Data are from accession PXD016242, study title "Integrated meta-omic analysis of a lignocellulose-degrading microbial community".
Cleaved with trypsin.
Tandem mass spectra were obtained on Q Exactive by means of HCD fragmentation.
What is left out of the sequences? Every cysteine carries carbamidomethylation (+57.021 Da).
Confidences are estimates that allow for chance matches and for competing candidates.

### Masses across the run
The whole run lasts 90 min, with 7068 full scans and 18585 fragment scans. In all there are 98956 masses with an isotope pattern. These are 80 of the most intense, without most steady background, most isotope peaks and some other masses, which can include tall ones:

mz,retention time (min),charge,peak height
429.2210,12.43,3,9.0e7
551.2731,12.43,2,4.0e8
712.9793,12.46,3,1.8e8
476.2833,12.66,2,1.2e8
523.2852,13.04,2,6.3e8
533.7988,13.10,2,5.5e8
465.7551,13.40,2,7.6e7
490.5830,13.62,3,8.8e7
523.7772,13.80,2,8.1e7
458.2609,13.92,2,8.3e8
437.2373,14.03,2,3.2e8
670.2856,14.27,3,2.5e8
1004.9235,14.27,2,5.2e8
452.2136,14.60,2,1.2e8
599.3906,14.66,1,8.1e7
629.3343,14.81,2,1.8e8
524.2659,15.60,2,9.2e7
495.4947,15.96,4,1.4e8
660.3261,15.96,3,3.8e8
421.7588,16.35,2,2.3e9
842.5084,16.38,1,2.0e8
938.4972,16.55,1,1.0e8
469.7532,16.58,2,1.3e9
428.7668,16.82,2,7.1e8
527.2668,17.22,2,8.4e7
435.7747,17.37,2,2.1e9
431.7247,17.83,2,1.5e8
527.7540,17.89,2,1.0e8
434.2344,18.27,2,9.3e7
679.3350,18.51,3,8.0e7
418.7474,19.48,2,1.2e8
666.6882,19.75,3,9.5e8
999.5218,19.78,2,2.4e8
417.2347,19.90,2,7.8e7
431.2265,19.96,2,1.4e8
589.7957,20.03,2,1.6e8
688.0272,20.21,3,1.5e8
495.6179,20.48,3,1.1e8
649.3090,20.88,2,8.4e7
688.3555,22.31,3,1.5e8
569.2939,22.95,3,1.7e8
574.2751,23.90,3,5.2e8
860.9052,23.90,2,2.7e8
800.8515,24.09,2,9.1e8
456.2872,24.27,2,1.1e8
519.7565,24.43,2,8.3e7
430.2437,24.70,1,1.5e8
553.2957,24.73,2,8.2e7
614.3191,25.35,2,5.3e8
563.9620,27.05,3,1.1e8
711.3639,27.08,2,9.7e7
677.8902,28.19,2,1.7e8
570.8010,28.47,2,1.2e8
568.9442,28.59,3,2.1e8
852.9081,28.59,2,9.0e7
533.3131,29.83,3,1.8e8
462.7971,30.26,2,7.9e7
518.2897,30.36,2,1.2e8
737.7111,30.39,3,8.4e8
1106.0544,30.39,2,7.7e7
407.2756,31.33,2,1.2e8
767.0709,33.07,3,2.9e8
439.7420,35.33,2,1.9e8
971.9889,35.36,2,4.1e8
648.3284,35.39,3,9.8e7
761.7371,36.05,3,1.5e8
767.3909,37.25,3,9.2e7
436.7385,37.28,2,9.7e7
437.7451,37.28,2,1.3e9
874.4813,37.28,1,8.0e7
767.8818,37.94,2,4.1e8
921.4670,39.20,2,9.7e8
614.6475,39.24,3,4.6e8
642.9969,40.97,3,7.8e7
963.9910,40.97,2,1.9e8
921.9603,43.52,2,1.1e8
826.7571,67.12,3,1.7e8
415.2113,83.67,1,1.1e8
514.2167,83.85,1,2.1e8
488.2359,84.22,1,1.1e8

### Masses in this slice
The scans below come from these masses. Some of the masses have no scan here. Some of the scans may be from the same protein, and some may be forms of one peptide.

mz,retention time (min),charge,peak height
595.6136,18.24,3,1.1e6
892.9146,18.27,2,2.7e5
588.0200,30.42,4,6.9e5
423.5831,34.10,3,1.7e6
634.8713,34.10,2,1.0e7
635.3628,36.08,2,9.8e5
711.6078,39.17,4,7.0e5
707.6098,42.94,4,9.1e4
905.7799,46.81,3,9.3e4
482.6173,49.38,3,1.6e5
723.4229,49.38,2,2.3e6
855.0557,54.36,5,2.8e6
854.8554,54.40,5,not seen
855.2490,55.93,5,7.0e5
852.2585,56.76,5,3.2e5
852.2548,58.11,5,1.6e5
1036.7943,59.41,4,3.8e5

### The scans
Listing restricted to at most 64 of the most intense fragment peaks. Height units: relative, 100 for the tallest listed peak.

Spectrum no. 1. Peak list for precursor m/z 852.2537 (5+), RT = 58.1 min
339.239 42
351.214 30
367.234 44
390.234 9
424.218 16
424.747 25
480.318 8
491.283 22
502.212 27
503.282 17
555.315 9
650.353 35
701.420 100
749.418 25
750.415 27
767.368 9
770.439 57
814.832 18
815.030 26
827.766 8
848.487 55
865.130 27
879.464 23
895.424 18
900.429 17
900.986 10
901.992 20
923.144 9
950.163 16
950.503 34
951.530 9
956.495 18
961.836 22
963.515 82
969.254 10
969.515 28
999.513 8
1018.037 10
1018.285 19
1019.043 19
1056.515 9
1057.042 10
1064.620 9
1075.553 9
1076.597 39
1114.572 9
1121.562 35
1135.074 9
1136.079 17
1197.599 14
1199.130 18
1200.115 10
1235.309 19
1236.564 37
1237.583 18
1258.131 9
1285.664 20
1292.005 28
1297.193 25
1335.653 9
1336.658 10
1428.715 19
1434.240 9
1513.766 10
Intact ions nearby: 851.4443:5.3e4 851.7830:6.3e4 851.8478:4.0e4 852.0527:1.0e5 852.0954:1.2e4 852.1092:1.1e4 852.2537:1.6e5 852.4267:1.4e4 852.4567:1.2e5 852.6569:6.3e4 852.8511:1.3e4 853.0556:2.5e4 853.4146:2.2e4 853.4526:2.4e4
Peaks accounted for:
- 390.234: y3
- 491.283: y4
- 701.420: y6
- 351.214: y6^2
- 848.487: y7
- 424.747: y7^2
- 963.515: y8
- 1076.597: y9
- 900.986: y16^2
- 969.515: y17^2
- 367.234: internal PVGI
- 480.318: internal PVGIL
- 555.315: internal PITDK
Best match: SVPVGILDITLYRDDLSMLSEHPIIN(deam)GTQIDFPITDKK as its M+2 isotope
Estimated confidence: 0.50
Competing matches: SVPVGILDITLYRDDLSMLSEHPIINGTQIDFPITDKK as its M+3 isotope (0.05)

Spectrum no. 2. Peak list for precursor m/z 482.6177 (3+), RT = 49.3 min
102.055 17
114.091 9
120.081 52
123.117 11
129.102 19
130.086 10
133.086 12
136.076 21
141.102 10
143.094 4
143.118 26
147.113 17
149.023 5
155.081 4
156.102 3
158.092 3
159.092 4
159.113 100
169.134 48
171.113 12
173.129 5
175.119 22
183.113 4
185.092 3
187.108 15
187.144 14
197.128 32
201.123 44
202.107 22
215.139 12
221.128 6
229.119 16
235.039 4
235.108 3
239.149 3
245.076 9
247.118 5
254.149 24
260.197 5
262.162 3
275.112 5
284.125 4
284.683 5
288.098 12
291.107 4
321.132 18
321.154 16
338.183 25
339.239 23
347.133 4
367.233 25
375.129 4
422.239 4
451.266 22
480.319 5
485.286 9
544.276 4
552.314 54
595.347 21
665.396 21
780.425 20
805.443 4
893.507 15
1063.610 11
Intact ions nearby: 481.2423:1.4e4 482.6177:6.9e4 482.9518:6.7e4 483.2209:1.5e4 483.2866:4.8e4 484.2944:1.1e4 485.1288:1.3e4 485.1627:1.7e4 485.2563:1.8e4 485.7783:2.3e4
Peaks accounted for:
- 175.119: y1
- 338.183: y2
- 451.266: y3
- 552.314: y4
- 665.396: y5
- 780.425: y6
- 893.507: y7
- 1063.610: y9
- 187.108: b2
- 158.092: y1-17
- 321.154: y2-17
- 422.239: b5-18
- 159.113: a2
- 254.149: internal PVG
- 367.233: internal PVGI
- 480.319: internal PVGIL
- 595.347: internal PVGILD
- 136.076: Y immonium
Best match: SVPVGILDITLYR
Estimated confidence: 0.99

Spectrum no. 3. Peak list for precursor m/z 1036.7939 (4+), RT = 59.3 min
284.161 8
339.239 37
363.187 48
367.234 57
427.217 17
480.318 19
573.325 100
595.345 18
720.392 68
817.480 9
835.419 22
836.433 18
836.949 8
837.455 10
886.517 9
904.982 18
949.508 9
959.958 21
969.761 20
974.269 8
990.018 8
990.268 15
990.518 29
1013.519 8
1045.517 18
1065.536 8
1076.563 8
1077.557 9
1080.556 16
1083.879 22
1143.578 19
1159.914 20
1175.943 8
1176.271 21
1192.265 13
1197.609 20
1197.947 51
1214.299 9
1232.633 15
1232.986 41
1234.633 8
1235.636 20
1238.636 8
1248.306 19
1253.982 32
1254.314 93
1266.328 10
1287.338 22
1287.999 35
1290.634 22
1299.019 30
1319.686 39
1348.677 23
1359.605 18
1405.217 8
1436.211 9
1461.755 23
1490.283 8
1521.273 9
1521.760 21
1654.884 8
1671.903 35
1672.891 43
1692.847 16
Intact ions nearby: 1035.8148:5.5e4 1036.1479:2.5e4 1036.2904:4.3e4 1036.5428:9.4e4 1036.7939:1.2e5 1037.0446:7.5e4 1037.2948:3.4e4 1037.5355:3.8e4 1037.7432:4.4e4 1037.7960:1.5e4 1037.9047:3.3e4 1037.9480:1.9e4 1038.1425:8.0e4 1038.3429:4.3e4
Peaks accounted for:
- 363.187: y3
- 573.325: y5
- 720.392: y6
- 835.419: y7
- 1076.563: y9
- 1234.633: y11
- 1348.677: y12
- 1461.755: y13
- 1671.903: y15
- 904.982: y16^2
- 1436.211: y25^2
- 1253.982: y33^3
- 284.161: b3
- 1654.884: y15-17
- 367.234: internal PVGI
- 427.217: internal PITD
- 480.318: internal PVGIL
- 595.345: internal PVGILD
- 1077.557: y9 isotope
- 1235.636: y11 isotope
- 1254.314: y33^3 isotope
Best match: SVPVGILDITLYRDDLSM(ox)LSEHPIINGTQIDFPITDK as its M+2 isotope
Estimated confidence: 0.85

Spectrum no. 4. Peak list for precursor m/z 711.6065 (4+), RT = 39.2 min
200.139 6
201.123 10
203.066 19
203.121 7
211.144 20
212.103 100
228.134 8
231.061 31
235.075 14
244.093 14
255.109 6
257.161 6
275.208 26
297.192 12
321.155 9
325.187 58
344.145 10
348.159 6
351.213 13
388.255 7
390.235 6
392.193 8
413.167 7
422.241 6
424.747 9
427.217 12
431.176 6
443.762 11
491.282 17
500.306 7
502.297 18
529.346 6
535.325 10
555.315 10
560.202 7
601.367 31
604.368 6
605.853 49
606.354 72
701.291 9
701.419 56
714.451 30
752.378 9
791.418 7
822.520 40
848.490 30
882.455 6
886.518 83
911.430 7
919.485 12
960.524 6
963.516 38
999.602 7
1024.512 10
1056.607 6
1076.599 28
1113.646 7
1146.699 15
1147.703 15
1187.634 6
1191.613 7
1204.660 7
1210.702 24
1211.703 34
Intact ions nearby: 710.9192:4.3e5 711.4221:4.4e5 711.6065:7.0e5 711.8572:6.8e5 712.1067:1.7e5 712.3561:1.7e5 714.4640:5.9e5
Peaks accounted for:
- 275.208: y2
- 390.235: y3
- 491.282: y4
- 604.368: y5
- 701.419: y6
- 351.213: y6^2
- 848.490: y7
- 424.747: y7^2
- 963.516: y8
- 1076.599: y9
- 1204.660: y10
- 231.061: b2
- 344.145: b3
- 431.176: b4
- 1187.634: y10-17
- 960.524: y17-17^2
- 413.167: b4-18
- 560.202: b5-18
- 203.066: a2
- 348.159: internal LSM(ox)
- 427.217: internal PITD
- 555.315: internal PITDK
Best match: DDLSM(ox)LSEHPIINGTQIDFPITDKK
Estimated confidence: 0.99

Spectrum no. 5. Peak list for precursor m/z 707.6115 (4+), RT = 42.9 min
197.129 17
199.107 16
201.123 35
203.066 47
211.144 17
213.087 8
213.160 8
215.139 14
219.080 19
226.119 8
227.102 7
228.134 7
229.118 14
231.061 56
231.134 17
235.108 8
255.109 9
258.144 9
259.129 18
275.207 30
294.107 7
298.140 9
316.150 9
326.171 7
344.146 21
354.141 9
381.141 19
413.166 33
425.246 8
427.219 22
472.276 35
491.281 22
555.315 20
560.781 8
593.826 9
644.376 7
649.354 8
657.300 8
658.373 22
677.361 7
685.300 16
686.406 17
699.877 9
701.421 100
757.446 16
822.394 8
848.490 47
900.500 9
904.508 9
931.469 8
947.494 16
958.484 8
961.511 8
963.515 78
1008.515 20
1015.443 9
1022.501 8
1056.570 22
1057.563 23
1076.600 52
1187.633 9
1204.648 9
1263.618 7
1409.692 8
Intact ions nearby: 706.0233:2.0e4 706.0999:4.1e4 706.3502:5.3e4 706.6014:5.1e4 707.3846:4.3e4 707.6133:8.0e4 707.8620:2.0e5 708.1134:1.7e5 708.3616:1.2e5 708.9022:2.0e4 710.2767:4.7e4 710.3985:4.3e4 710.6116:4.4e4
Against scan 4, the neutral mass is about 15.98 Da lighter. Shared peaks include scan 4's b3, y2, y4, y6, y7, y8, y9 and y10.
Peaks accounted for:
- 275.207: y2
- 491.281: y4
- 701.421: y6
- 848.490: y7
- 963.515: y8
- 1076.600: y9
- 1204.648: y10
- 900.500: y16^2
- 231.061: b2
- 344.146: b3
- 1187.633: y10-17
- 593.826: y10-18^2
- 413.166: b4-18
- 203.066: a2
- 316.150: a3
- 197.129: internal IT-18
- 201.123: internal LS
- 211.144: internal PI
- 215.139: internal IT
- 219.080: internal SM
- 228.134: internal IN
- 229.118: internal DL
- 354.141: internal SEH
- 427.219: internal PITD
- 555.315: internal PITDK
Best match: DDLSMLSEHPIINGTQIDFPITDKK
Estimated confidence: 0.90

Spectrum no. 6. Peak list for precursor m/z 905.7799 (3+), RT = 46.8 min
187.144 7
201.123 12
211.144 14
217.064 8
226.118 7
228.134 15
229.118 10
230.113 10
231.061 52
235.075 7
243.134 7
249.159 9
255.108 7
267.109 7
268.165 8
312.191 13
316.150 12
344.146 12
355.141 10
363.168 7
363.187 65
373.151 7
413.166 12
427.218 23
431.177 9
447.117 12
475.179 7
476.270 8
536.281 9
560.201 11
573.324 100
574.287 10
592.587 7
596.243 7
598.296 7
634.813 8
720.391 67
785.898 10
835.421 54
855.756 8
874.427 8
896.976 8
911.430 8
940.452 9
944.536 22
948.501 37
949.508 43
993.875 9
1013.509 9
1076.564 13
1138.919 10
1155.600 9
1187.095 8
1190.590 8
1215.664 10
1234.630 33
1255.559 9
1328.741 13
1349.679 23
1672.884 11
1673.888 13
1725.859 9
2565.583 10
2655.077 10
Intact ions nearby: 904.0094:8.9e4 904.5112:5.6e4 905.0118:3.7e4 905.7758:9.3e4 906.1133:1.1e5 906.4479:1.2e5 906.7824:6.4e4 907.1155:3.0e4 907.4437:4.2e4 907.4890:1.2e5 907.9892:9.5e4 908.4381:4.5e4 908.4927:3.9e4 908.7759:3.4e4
Against scan 4, this peptide measures about 128.08 Da lighter. Shared peaks include that scan's b2, b3 and b4. Shifted by that mass: scan 4's y8 to 835.421 (y7 here), y9 to 948.501 (y8 here), y10 to 1076.564 (y9 here).
Peaks accounted for:
- 363.187: y3
- 476.270: y4
- 573.324: y5
- 720.391: y6
- 835.421: y7
- 948.501: y8
- 1076.564: y9
- 1234.630: y11
- 231.061: b2
- 344.146: b3
- 431.177: b4
- 413.166: b4-18
- 560.201: b5-18
- 316.150: a3
- 201.123: internal LS
- 211.144: internal PI
- 217.064: internal SM(ox)-18
- 228.134: internal IN
- 229.118: internal DL
- 230.113: internal TQ
- 235.075: internal SM(ox)
- 267.109: internal EH
- 312.191: internal PIT
- 427.218: internal PITD
- 949.508: y8 isotope
Best match: DDLSM(ox)LSEHPIINGTQIDFPITDK
Estimated confidence: 0.90

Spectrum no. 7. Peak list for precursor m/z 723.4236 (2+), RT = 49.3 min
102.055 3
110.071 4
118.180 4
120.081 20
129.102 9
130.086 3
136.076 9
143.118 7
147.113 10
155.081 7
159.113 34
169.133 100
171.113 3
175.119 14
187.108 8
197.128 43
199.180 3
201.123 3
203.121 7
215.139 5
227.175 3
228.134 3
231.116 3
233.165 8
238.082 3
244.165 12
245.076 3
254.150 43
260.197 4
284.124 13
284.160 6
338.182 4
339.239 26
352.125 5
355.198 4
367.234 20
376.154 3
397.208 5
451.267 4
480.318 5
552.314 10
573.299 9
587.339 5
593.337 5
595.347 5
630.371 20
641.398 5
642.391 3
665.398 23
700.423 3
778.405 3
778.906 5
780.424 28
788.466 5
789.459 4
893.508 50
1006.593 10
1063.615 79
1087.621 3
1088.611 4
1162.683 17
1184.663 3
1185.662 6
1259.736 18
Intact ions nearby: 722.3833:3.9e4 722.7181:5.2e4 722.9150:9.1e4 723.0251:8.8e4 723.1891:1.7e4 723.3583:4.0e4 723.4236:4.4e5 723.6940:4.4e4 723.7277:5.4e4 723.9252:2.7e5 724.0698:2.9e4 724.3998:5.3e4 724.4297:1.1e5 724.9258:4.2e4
Same neutral mass as scan 2, in a different charge state and at about the same time. Recurring here: that scan's y1, y2, y3, y4, y5, y6, y7 and y9.
Peaks accounted for:
- 175.119: y1
- 338.182: y2
- 451.267: y3
- 552.314: y4
- 665.398: y5
- 780.424: y6
- 893.508: y7
- 1006.593: y8
- 1063.615: y9
- 1162.683: y10
- 1259.736: y11
- 630.371: y11^2
- 187.108: b2
- 284.160: b3
- 159.113: a2
- 143.118: internal GI-28
- 169.133: internal VP-28
- 171.113: internal GI
- 197.128: internal VP
- 199.180: internal IL-28
- 215.139: internal IT
- 227.175: internal IL
- 254.150: internal PVG
- 367.234: internal PVGI
- 480.318: internal PVGIL
- 595.347: internal PVGILD
- 136.076: Y immonium
Best match: SVPVGILDITLYR
Estimated confidence: 0.99

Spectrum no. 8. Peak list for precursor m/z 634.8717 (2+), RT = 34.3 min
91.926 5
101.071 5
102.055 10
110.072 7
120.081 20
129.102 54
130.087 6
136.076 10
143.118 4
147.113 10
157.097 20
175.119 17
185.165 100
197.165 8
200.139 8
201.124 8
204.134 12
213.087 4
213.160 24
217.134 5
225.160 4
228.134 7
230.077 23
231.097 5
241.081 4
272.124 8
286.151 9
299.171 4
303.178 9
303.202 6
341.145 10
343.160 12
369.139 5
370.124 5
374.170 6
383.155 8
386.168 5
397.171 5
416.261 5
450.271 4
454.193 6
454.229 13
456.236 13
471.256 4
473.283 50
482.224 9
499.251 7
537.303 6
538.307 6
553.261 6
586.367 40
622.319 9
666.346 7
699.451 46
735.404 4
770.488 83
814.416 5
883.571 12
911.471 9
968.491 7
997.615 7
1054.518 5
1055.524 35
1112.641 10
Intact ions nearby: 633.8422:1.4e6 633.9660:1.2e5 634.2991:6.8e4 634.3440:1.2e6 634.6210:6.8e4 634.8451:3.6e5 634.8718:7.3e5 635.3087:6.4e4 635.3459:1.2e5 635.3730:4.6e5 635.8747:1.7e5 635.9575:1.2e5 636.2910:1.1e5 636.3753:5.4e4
Peaks accounted for:
- 175.119: y1
- 303.178: y2
- 416.261: y3
- 473.283: y4
- 586.367: y5
- 699.451: y6
- 770.488: y7
- 883.571: y8
- 997.615: y9
- 1112.641: y10
- 157.097: b2
- 272.124: b3
- 386.168: b4
- 499.251: b5
- 286.151: y2-17
- 369.139: b4-17
- 482.224: b5-17
- 553.261: b6-17
- 666.346: b7-17
- 129.102: a2
- 471.256: a5
- 200.139: internal NL-28
- 228.134: internal NL
- 230.077: internal DN
- 299.171: internal NLA
- 343.160: internal DNL
- 101.071: Q immonium
Best match: GVDNLALIGIQR
Estimated confidence: 0.99

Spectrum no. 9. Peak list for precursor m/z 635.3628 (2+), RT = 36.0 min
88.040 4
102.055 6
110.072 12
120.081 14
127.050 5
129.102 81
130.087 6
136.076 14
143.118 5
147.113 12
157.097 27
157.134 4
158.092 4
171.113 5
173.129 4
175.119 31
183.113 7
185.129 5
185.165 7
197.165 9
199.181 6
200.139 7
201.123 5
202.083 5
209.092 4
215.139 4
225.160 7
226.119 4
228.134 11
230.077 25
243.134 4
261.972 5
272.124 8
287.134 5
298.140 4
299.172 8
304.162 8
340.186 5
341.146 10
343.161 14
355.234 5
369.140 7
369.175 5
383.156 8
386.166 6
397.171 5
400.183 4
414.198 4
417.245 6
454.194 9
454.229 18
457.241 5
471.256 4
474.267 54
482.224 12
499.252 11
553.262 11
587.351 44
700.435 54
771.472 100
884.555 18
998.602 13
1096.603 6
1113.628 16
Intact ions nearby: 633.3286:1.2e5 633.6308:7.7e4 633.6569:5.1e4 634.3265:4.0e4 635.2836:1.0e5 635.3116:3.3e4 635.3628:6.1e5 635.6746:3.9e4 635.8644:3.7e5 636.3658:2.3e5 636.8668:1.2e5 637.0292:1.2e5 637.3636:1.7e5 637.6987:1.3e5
Relative to scan 8, this peptide measures about 0.98 Da heavier. Shared peaks include that scan's b2, b3, b4, b5 and y1. Moved by the same mass: that scan's y2 to 304.162, y3 to 417.245, y4 to 474.267, y5 to 587.351, y6 to 700.435.
Peaks accounted for:
- 175.119: y1
- 304.162: y2
- 417.245: y3
- 474.267: y4
- 587.351: y5
- 700.435: y6
- 771.472: y7
- 884.555: y8
- 998.602: y9
- 1113.628: y10
- 157.097: b2
- 272.124: b3
- 386.166: b4
- 499.252: b5
- 158.092: y1-17
- 287.134: y2-17
- 457.241: y4-17
- 1096.603: y10-17
- 369.140: b4-17
- 482.224: b5-17
- 553.262: b6-17
- 129.102: a2
- 471.256: a5
- 143.118: internal IG-28
- 157.134: internal LA-28
- 171.113: internal IG
- 185.129: internal LA
- 200.139: internal NL-28
- 202.083: internal DN-28
- 215.139: internal IQ(deam)-28
- 228.134: internal NL
- 230.077: internal DN
- 243.134: internal IQ(deam)
- 299.172: internal NLA
- 343.161: internal DNL
- 355.234: internal ALIG
- 414.198: internal DNLA
- 88.040: D immonium
Best match: GVDNLALIGIQ(deam)R
Estimated confidence: 0.99

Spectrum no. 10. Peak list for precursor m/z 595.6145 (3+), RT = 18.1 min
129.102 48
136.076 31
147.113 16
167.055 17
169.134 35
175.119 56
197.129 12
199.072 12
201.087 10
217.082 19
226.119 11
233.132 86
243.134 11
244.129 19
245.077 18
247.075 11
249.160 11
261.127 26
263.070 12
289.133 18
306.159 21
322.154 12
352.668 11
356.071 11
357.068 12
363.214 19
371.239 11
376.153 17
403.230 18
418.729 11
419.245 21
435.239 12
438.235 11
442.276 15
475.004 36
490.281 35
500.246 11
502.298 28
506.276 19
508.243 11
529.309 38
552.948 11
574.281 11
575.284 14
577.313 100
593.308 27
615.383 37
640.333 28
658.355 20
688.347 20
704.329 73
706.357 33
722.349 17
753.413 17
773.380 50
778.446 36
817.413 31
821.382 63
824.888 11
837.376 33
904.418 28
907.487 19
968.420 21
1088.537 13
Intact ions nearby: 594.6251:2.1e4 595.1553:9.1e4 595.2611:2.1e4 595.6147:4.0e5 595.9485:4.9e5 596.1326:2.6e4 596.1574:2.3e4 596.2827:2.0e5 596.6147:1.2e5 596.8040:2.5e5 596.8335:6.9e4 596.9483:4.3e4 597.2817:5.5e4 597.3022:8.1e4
Peaks accounted for:
- 175.119: y1
- 306.159: y2
- 419.245: y3
- 490.281: y4
- 577.313: y5
- 706.357: y6
- 821.382: y7
- 968.420: y8
- 261.127: b2
- 376.153: b3
- 575.284: b5
- 704.329: b6
- 352.668: b6^2
- 817.413: b7
- 289.133: y2-17
- 688.347: y6-18
- 904.418: y8-64
- 197.129: b2-64
- 640.333: b6-64
- 753.413: b7-64
- 233.132: a2
- 574.281: prec-64^3
- 199.072: internal ES-18
- 201.087: internal AE
- 217.082: internal ES
- 243.134: internal EI
- 244.129: internal DK
- 245.077: internal DE
- 263.070: internal M(ox)D
Best match: M(ox)IDKAEIM(ox)DESAIMR
Estimated confidence: 0.99

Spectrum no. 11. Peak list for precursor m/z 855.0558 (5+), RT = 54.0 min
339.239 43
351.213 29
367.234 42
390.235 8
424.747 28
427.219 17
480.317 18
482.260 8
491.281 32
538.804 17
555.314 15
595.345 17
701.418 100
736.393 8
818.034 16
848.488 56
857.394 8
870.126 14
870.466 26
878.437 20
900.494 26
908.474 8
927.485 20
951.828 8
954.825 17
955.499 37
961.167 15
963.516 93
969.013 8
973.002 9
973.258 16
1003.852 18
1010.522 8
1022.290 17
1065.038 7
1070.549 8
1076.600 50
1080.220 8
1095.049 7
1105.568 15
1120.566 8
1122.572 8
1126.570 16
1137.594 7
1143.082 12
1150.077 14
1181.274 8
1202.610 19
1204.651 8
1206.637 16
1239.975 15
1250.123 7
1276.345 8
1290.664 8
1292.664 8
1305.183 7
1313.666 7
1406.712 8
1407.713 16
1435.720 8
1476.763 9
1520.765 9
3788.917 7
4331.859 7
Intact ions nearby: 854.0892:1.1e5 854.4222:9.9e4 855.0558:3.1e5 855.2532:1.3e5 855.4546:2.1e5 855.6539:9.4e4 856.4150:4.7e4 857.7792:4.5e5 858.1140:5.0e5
Peaks accounted for:
- 390.235: y3
- 491.281: y4
- 701.418: y6
- 351.213: y6^2
- 848.488: y7
- 424.747: y7^2
- 963.516: y8
- 482.260: y8^2
- 1076.600: y9
- 538.804: y9^2
- 1204.651: y10
- 1476.763: y13
- 900.494: y16^2
- 969.013: y17^2
- 1239.975: y32^3
- 367.234: internal PVGI
- 427.219: internal PITD
- 480.317: internal PVGIL
- 555.314: internal PITDK
- 595.345: internal PVGILD
Best match: SVPVGILDITLYRDDLSM(ox)LSEHPIINGTQIDFPITDKK as its M+1 isotope
Estimated confidence: 0.85

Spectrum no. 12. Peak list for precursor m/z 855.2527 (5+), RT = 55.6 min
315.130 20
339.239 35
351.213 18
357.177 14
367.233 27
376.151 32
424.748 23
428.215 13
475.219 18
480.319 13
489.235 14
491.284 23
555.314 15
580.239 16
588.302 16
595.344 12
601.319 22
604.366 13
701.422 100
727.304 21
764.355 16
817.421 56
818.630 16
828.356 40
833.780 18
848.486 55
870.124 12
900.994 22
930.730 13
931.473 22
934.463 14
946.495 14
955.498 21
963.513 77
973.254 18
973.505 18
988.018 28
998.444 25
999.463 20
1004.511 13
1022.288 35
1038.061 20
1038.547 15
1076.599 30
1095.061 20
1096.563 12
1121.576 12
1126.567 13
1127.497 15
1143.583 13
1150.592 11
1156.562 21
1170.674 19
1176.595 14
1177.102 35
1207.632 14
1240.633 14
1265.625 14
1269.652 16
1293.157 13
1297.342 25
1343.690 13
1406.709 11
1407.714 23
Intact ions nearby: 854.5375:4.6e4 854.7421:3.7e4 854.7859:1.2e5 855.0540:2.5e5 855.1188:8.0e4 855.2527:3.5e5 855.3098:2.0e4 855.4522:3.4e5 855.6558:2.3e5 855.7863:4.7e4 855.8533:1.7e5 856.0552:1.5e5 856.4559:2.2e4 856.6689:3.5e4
Peaks accounted for:
- 491.284: y4
- 604.366: y5
- 701.422: y6
- 351.213: y6^2
- 848.486: y7
- 424.748: y7^2
- 963.513: y8
- 1076.599: y9
- 900.994: y16^2
- 1207.632: y21^2
- 1126.567: y29^3
- 946.495: y8-17
- 357.177: internal QID
- 367.233: internal PVGI
- 480.319: internal PVGIL
- 555.314: internal PITDK
- 595.344: internal PVGILD
Best match: SVPVGILDITLYRDDLSM(ox)LSEHPIIN(deam)GTQIDFPITDKK as its M+1 isotope
Estimated confidence: 0.55

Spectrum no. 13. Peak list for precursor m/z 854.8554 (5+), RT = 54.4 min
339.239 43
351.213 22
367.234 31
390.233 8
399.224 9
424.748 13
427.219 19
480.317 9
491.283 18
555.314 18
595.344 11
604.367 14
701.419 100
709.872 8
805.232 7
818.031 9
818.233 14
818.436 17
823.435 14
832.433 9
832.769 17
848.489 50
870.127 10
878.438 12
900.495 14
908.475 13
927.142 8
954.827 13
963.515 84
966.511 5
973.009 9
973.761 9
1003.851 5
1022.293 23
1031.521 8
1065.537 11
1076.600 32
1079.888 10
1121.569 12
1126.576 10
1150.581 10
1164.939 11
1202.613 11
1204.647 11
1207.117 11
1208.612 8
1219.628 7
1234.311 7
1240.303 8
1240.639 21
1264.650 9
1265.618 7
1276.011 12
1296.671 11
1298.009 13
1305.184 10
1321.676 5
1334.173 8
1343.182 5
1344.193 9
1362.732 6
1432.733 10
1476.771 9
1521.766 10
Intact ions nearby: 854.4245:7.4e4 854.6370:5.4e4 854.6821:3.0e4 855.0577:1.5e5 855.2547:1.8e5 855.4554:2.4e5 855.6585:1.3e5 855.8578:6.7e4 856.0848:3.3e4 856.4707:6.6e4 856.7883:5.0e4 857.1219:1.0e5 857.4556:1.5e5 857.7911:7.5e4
Against scan 4, the neutral mass is about 1426.84 Da heavier. Recurring here: scan 4's y5, y6, y6^2, y7, y7^2, y8, y9 and y10.
Peaks accounted for:
- 390.233: y3
- 491.283: y4
- 604.367: y5
- 701.419: y6
- 351.213: y6^2
- 848.489: y7
- 424.748: y7^2
- 963.515: y8
- 1076.600: y9
- 1204.647: y10
- 1362.732: y12
- 1476.771: y13
- 900.495: y16^2
- 1207.117: y21^2
- 1296.671: y34^3
- 367.234: internal PVGI
- 399.224: internal GILD
- 427.219: internal PITD
- 480.317: internal PVGIL
- 555.314: internal PITDK
- 595.344: internal PVGILD
Best match: SVPVGILDITLYRDDLSM(ox)LSEHPIINGTQIDFPITDKK
Estimated confidence: 0.90

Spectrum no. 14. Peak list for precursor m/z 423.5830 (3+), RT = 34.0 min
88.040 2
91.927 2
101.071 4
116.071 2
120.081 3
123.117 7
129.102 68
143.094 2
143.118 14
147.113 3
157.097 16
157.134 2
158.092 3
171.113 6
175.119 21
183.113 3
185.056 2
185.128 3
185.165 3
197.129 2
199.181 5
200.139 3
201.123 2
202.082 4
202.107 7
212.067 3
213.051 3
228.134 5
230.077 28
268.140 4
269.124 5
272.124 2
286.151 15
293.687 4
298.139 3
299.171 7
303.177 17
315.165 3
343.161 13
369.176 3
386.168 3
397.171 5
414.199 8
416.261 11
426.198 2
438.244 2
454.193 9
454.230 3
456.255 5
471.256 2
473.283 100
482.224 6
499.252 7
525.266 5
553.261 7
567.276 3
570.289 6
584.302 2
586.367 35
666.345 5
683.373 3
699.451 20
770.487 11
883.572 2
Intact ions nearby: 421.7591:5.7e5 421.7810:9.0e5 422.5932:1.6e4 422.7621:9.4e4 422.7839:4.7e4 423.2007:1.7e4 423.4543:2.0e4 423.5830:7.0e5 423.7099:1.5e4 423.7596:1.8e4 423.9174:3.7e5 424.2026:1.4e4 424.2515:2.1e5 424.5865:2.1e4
Same neutral mass as scan 8, in a different charge state and at about the same time. Shared peaks include scan 8's y1, y2, y3, y4, y5, y6, y7 and y8.
Peaks accounted for:
- 175.119: y1
- 303.177: y2
- 416.261: y3
- 473.283: y4
- 586.367: y5
- 293.687: y5^2
- 699.451: y6
- 770.487: y7
- 883.572: y8
- 157.097: b2
- 272.124: b3
- 386.168: b4
- 499.252: b5
- 570.289: b6
- 683.373: b7
- 158.092: y1-17
- 286.151: y2-17
- 456.255: y4-17
- 482.224: b5-17
- 553.261: b6-17
- 666.345: b7-17
- 129.102: a2
- 471.256: a5
- 143.118: internal IG-28
- 157.134: internal LA-28
- 171.113: internal IG
- 185.128: internal LA
- 200.139: internal NL-28
- 202.082: internal DN-28
- 228.134: internal NL
- 230.077: internal DN
- 299.171: internal NLA
- 343.161: internal DNL
- 414.199: internal DNLA
- 88.040: D immonium
- 101.071: Q immonium
Best match: GVDNLALIGIQR
Estimated confidence: 0.99

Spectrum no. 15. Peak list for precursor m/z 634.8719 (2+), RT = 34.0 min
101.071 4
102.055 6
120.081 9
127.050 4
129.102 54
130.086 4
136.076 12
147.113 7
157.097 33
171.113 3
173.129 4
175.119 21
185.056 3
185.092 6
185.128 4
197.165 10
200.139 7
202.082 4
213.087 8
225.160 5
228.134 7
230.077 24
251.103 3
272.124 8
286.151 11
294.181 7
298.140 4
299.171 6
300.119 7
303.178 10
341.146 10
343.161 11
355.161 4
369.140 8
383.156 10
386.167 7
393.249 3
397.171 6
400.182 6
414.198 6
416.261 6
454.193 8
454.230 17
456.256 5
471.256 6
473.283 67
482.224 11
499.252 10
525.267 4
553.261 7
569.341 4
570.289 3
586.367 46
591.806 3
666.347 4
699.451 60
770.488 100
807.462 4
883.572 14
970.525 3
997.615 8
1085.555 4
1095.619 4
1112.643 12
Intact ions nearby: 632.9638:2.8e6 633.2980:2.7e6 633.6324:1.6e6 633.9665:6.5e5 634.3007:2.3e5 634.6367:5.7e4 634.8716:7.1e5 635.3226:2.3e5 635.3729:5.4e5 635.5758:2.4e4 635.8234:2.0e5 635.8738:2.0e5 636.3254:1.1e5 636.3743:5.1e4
The same precursor as scan 8 and at about the same time. The peaks in common include scan 8's y3, y4, y5, y6, y7, y8, y9 and y10.
Peaks accounted for:
- 175.119: y1
- 303.178: y2
- 416.261: y3
- 473.283: y4
- 586.367: y5
- 699.451: y6
- 770.488: y7
- 883.572: y8
- 997.615: y9
- 1112.643: y10
- 157.097: b2
- 272.124: b3
- 386.167: b4
- 499.252: b5
- 570.289: b6
- 286.151: y2-17
- 456.256: y4-17
- 569.341: y5-17
- 1095.619: y10-17
- 369.140: b4-17
- 482.224: b5-17
- 553.261: b6-17
- 666.347: b7-17
- 129.102: a2
- 471.256: a5
- 171.113: internal IG
- 185.128: internal LA
- 200.139: internal NL-28
- 202.082: internal DN-28
- 228.134: internal NL
- 230.077: internal DN
- 299.171: internal NLA
- 343.161: internal DNL
- 414.198: internal DNLA
- 101.071: Q immonium
Best match: GVDNLALIGIQR
Estimated confidence: 0.99

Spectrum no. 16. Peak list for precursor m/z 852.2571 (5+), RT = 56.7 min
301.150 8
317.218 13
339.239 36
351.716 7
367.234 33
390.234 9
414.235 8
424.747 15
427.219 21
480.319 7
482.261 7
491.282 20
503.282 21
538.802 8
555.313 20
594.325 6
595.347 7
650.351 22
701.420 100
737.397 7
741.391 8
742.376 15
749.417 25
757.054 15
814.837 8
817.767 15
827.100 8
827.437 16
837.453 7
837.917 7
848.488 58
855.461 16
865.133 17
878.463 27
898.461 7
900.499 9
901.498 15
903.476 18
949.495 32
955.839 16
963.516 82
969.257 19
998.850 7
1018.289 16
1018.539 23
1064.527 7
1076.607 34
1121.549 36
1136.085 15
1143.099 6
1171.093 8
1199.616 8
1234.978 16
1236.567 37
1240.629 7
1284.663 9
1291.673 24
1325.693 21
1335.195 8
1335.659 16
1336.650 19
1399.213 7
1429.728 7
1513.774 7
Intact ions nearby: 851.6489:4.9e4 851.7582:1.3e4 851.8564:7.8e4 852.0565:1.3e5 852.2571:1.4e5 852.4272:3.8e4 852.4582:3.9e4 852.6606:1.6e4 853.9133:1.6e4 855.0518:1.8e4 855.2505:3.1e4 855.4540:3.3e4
Peaks accounted for:
- 390.234: y3
- 491.282: y4
- 701.420: y6
- 848.488: y7
- 424.747: y7^2
- 963.516: y8
- 482.261: y8^2
- 1076.607: y9
- 538.802: y9^2
- 900.499: y16^2
- 594.325: y10-17^2
- 367.234: internal PVGI
- 427.219: internal PITD
- 480.319: internal PVGIL
- 555.313: internal PITDK
- 595.347: internal PVGILD
Best match: SVPVGILDITLYRDDLSMLSEHPIINGTQIDFPITDKK as its M+3 isotope
Estimated confidence: 0.55

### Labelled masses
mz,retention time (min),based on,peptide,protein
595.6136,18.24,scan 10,M(ox)IDKAEIM(ox)DESAIMR,pyrR
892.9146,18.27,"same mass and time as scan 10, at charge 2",M(ox)IDKAEIM(ox)DESAIMR,pyrR
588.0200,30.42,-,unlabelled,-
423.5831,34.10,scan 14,GVDNLALIGIQR,pyrR
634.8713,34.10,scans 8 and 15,GVDNLALIGIQR,pyrR
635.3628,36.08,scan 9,GVDNLALIGIQ(deam)R,pyrR
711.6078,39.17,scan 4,DDLSM(ox)LSEHPIINGTQIDFPITDKK,pyrR
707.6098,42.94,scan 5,DDLSMLSEHPIINGTQIDFPITDKK,pyrR
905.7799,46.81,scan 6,DDLSM(ox)LSEHPIINGTQIDFPITDK,pyrR
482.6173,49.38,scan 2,SVPVGILDITLYR,pyrR
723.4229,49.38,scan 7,SVPVGILDITLYR,pyrR
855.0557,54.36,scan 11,SVPVGILDITLYRDDLSM(ox)LSEHPIINGTQIDFPITDKK as its M+1 isotope,pyrR
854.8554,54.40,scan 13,SVPVGILDITLYRDDLSM(ox)LSEHPIINGTQIDFPITDKK,pyrR
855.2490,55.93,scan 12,SVPVGILDITLYRDDLSM(ox)LSEHPIIN(deam)GTQIDFPITDKK as its M+1 isotope (uncertain),"pyrR, if the peptide is right"
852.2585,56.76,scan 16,SVPVGILDITLYRDDLSMLSEHPIINGTQIDFPITDKK as its M+3 isotope (uncertain),"pyrR, if the peptide is right"
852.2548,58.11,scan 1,SVPVGILDITLYRDDLSMLSEHPIIN(deam)GTQIDFPITDKK as its M+2 isotope (uncertain),"pyrR, if the peptide is right"
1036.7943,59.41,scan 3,SVPVGILDITLYRDDLSM(ox)LSEHPIINGTQIDFPITDK as its M+2 isotope,pyrR

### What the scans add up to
- Scans 2, 3, 4, 5, 6, 7, 8, 9, 10, 11, 13, 14 and 15: 7 peptides of Bifunctional protein PyrR (pyrR, A3DE09, Acetivibrio thermocellus). These scans cover residues 1-15, 30-41 and 61-98 of its 184 residues. Scans 1, 12 and 16 may belong here too.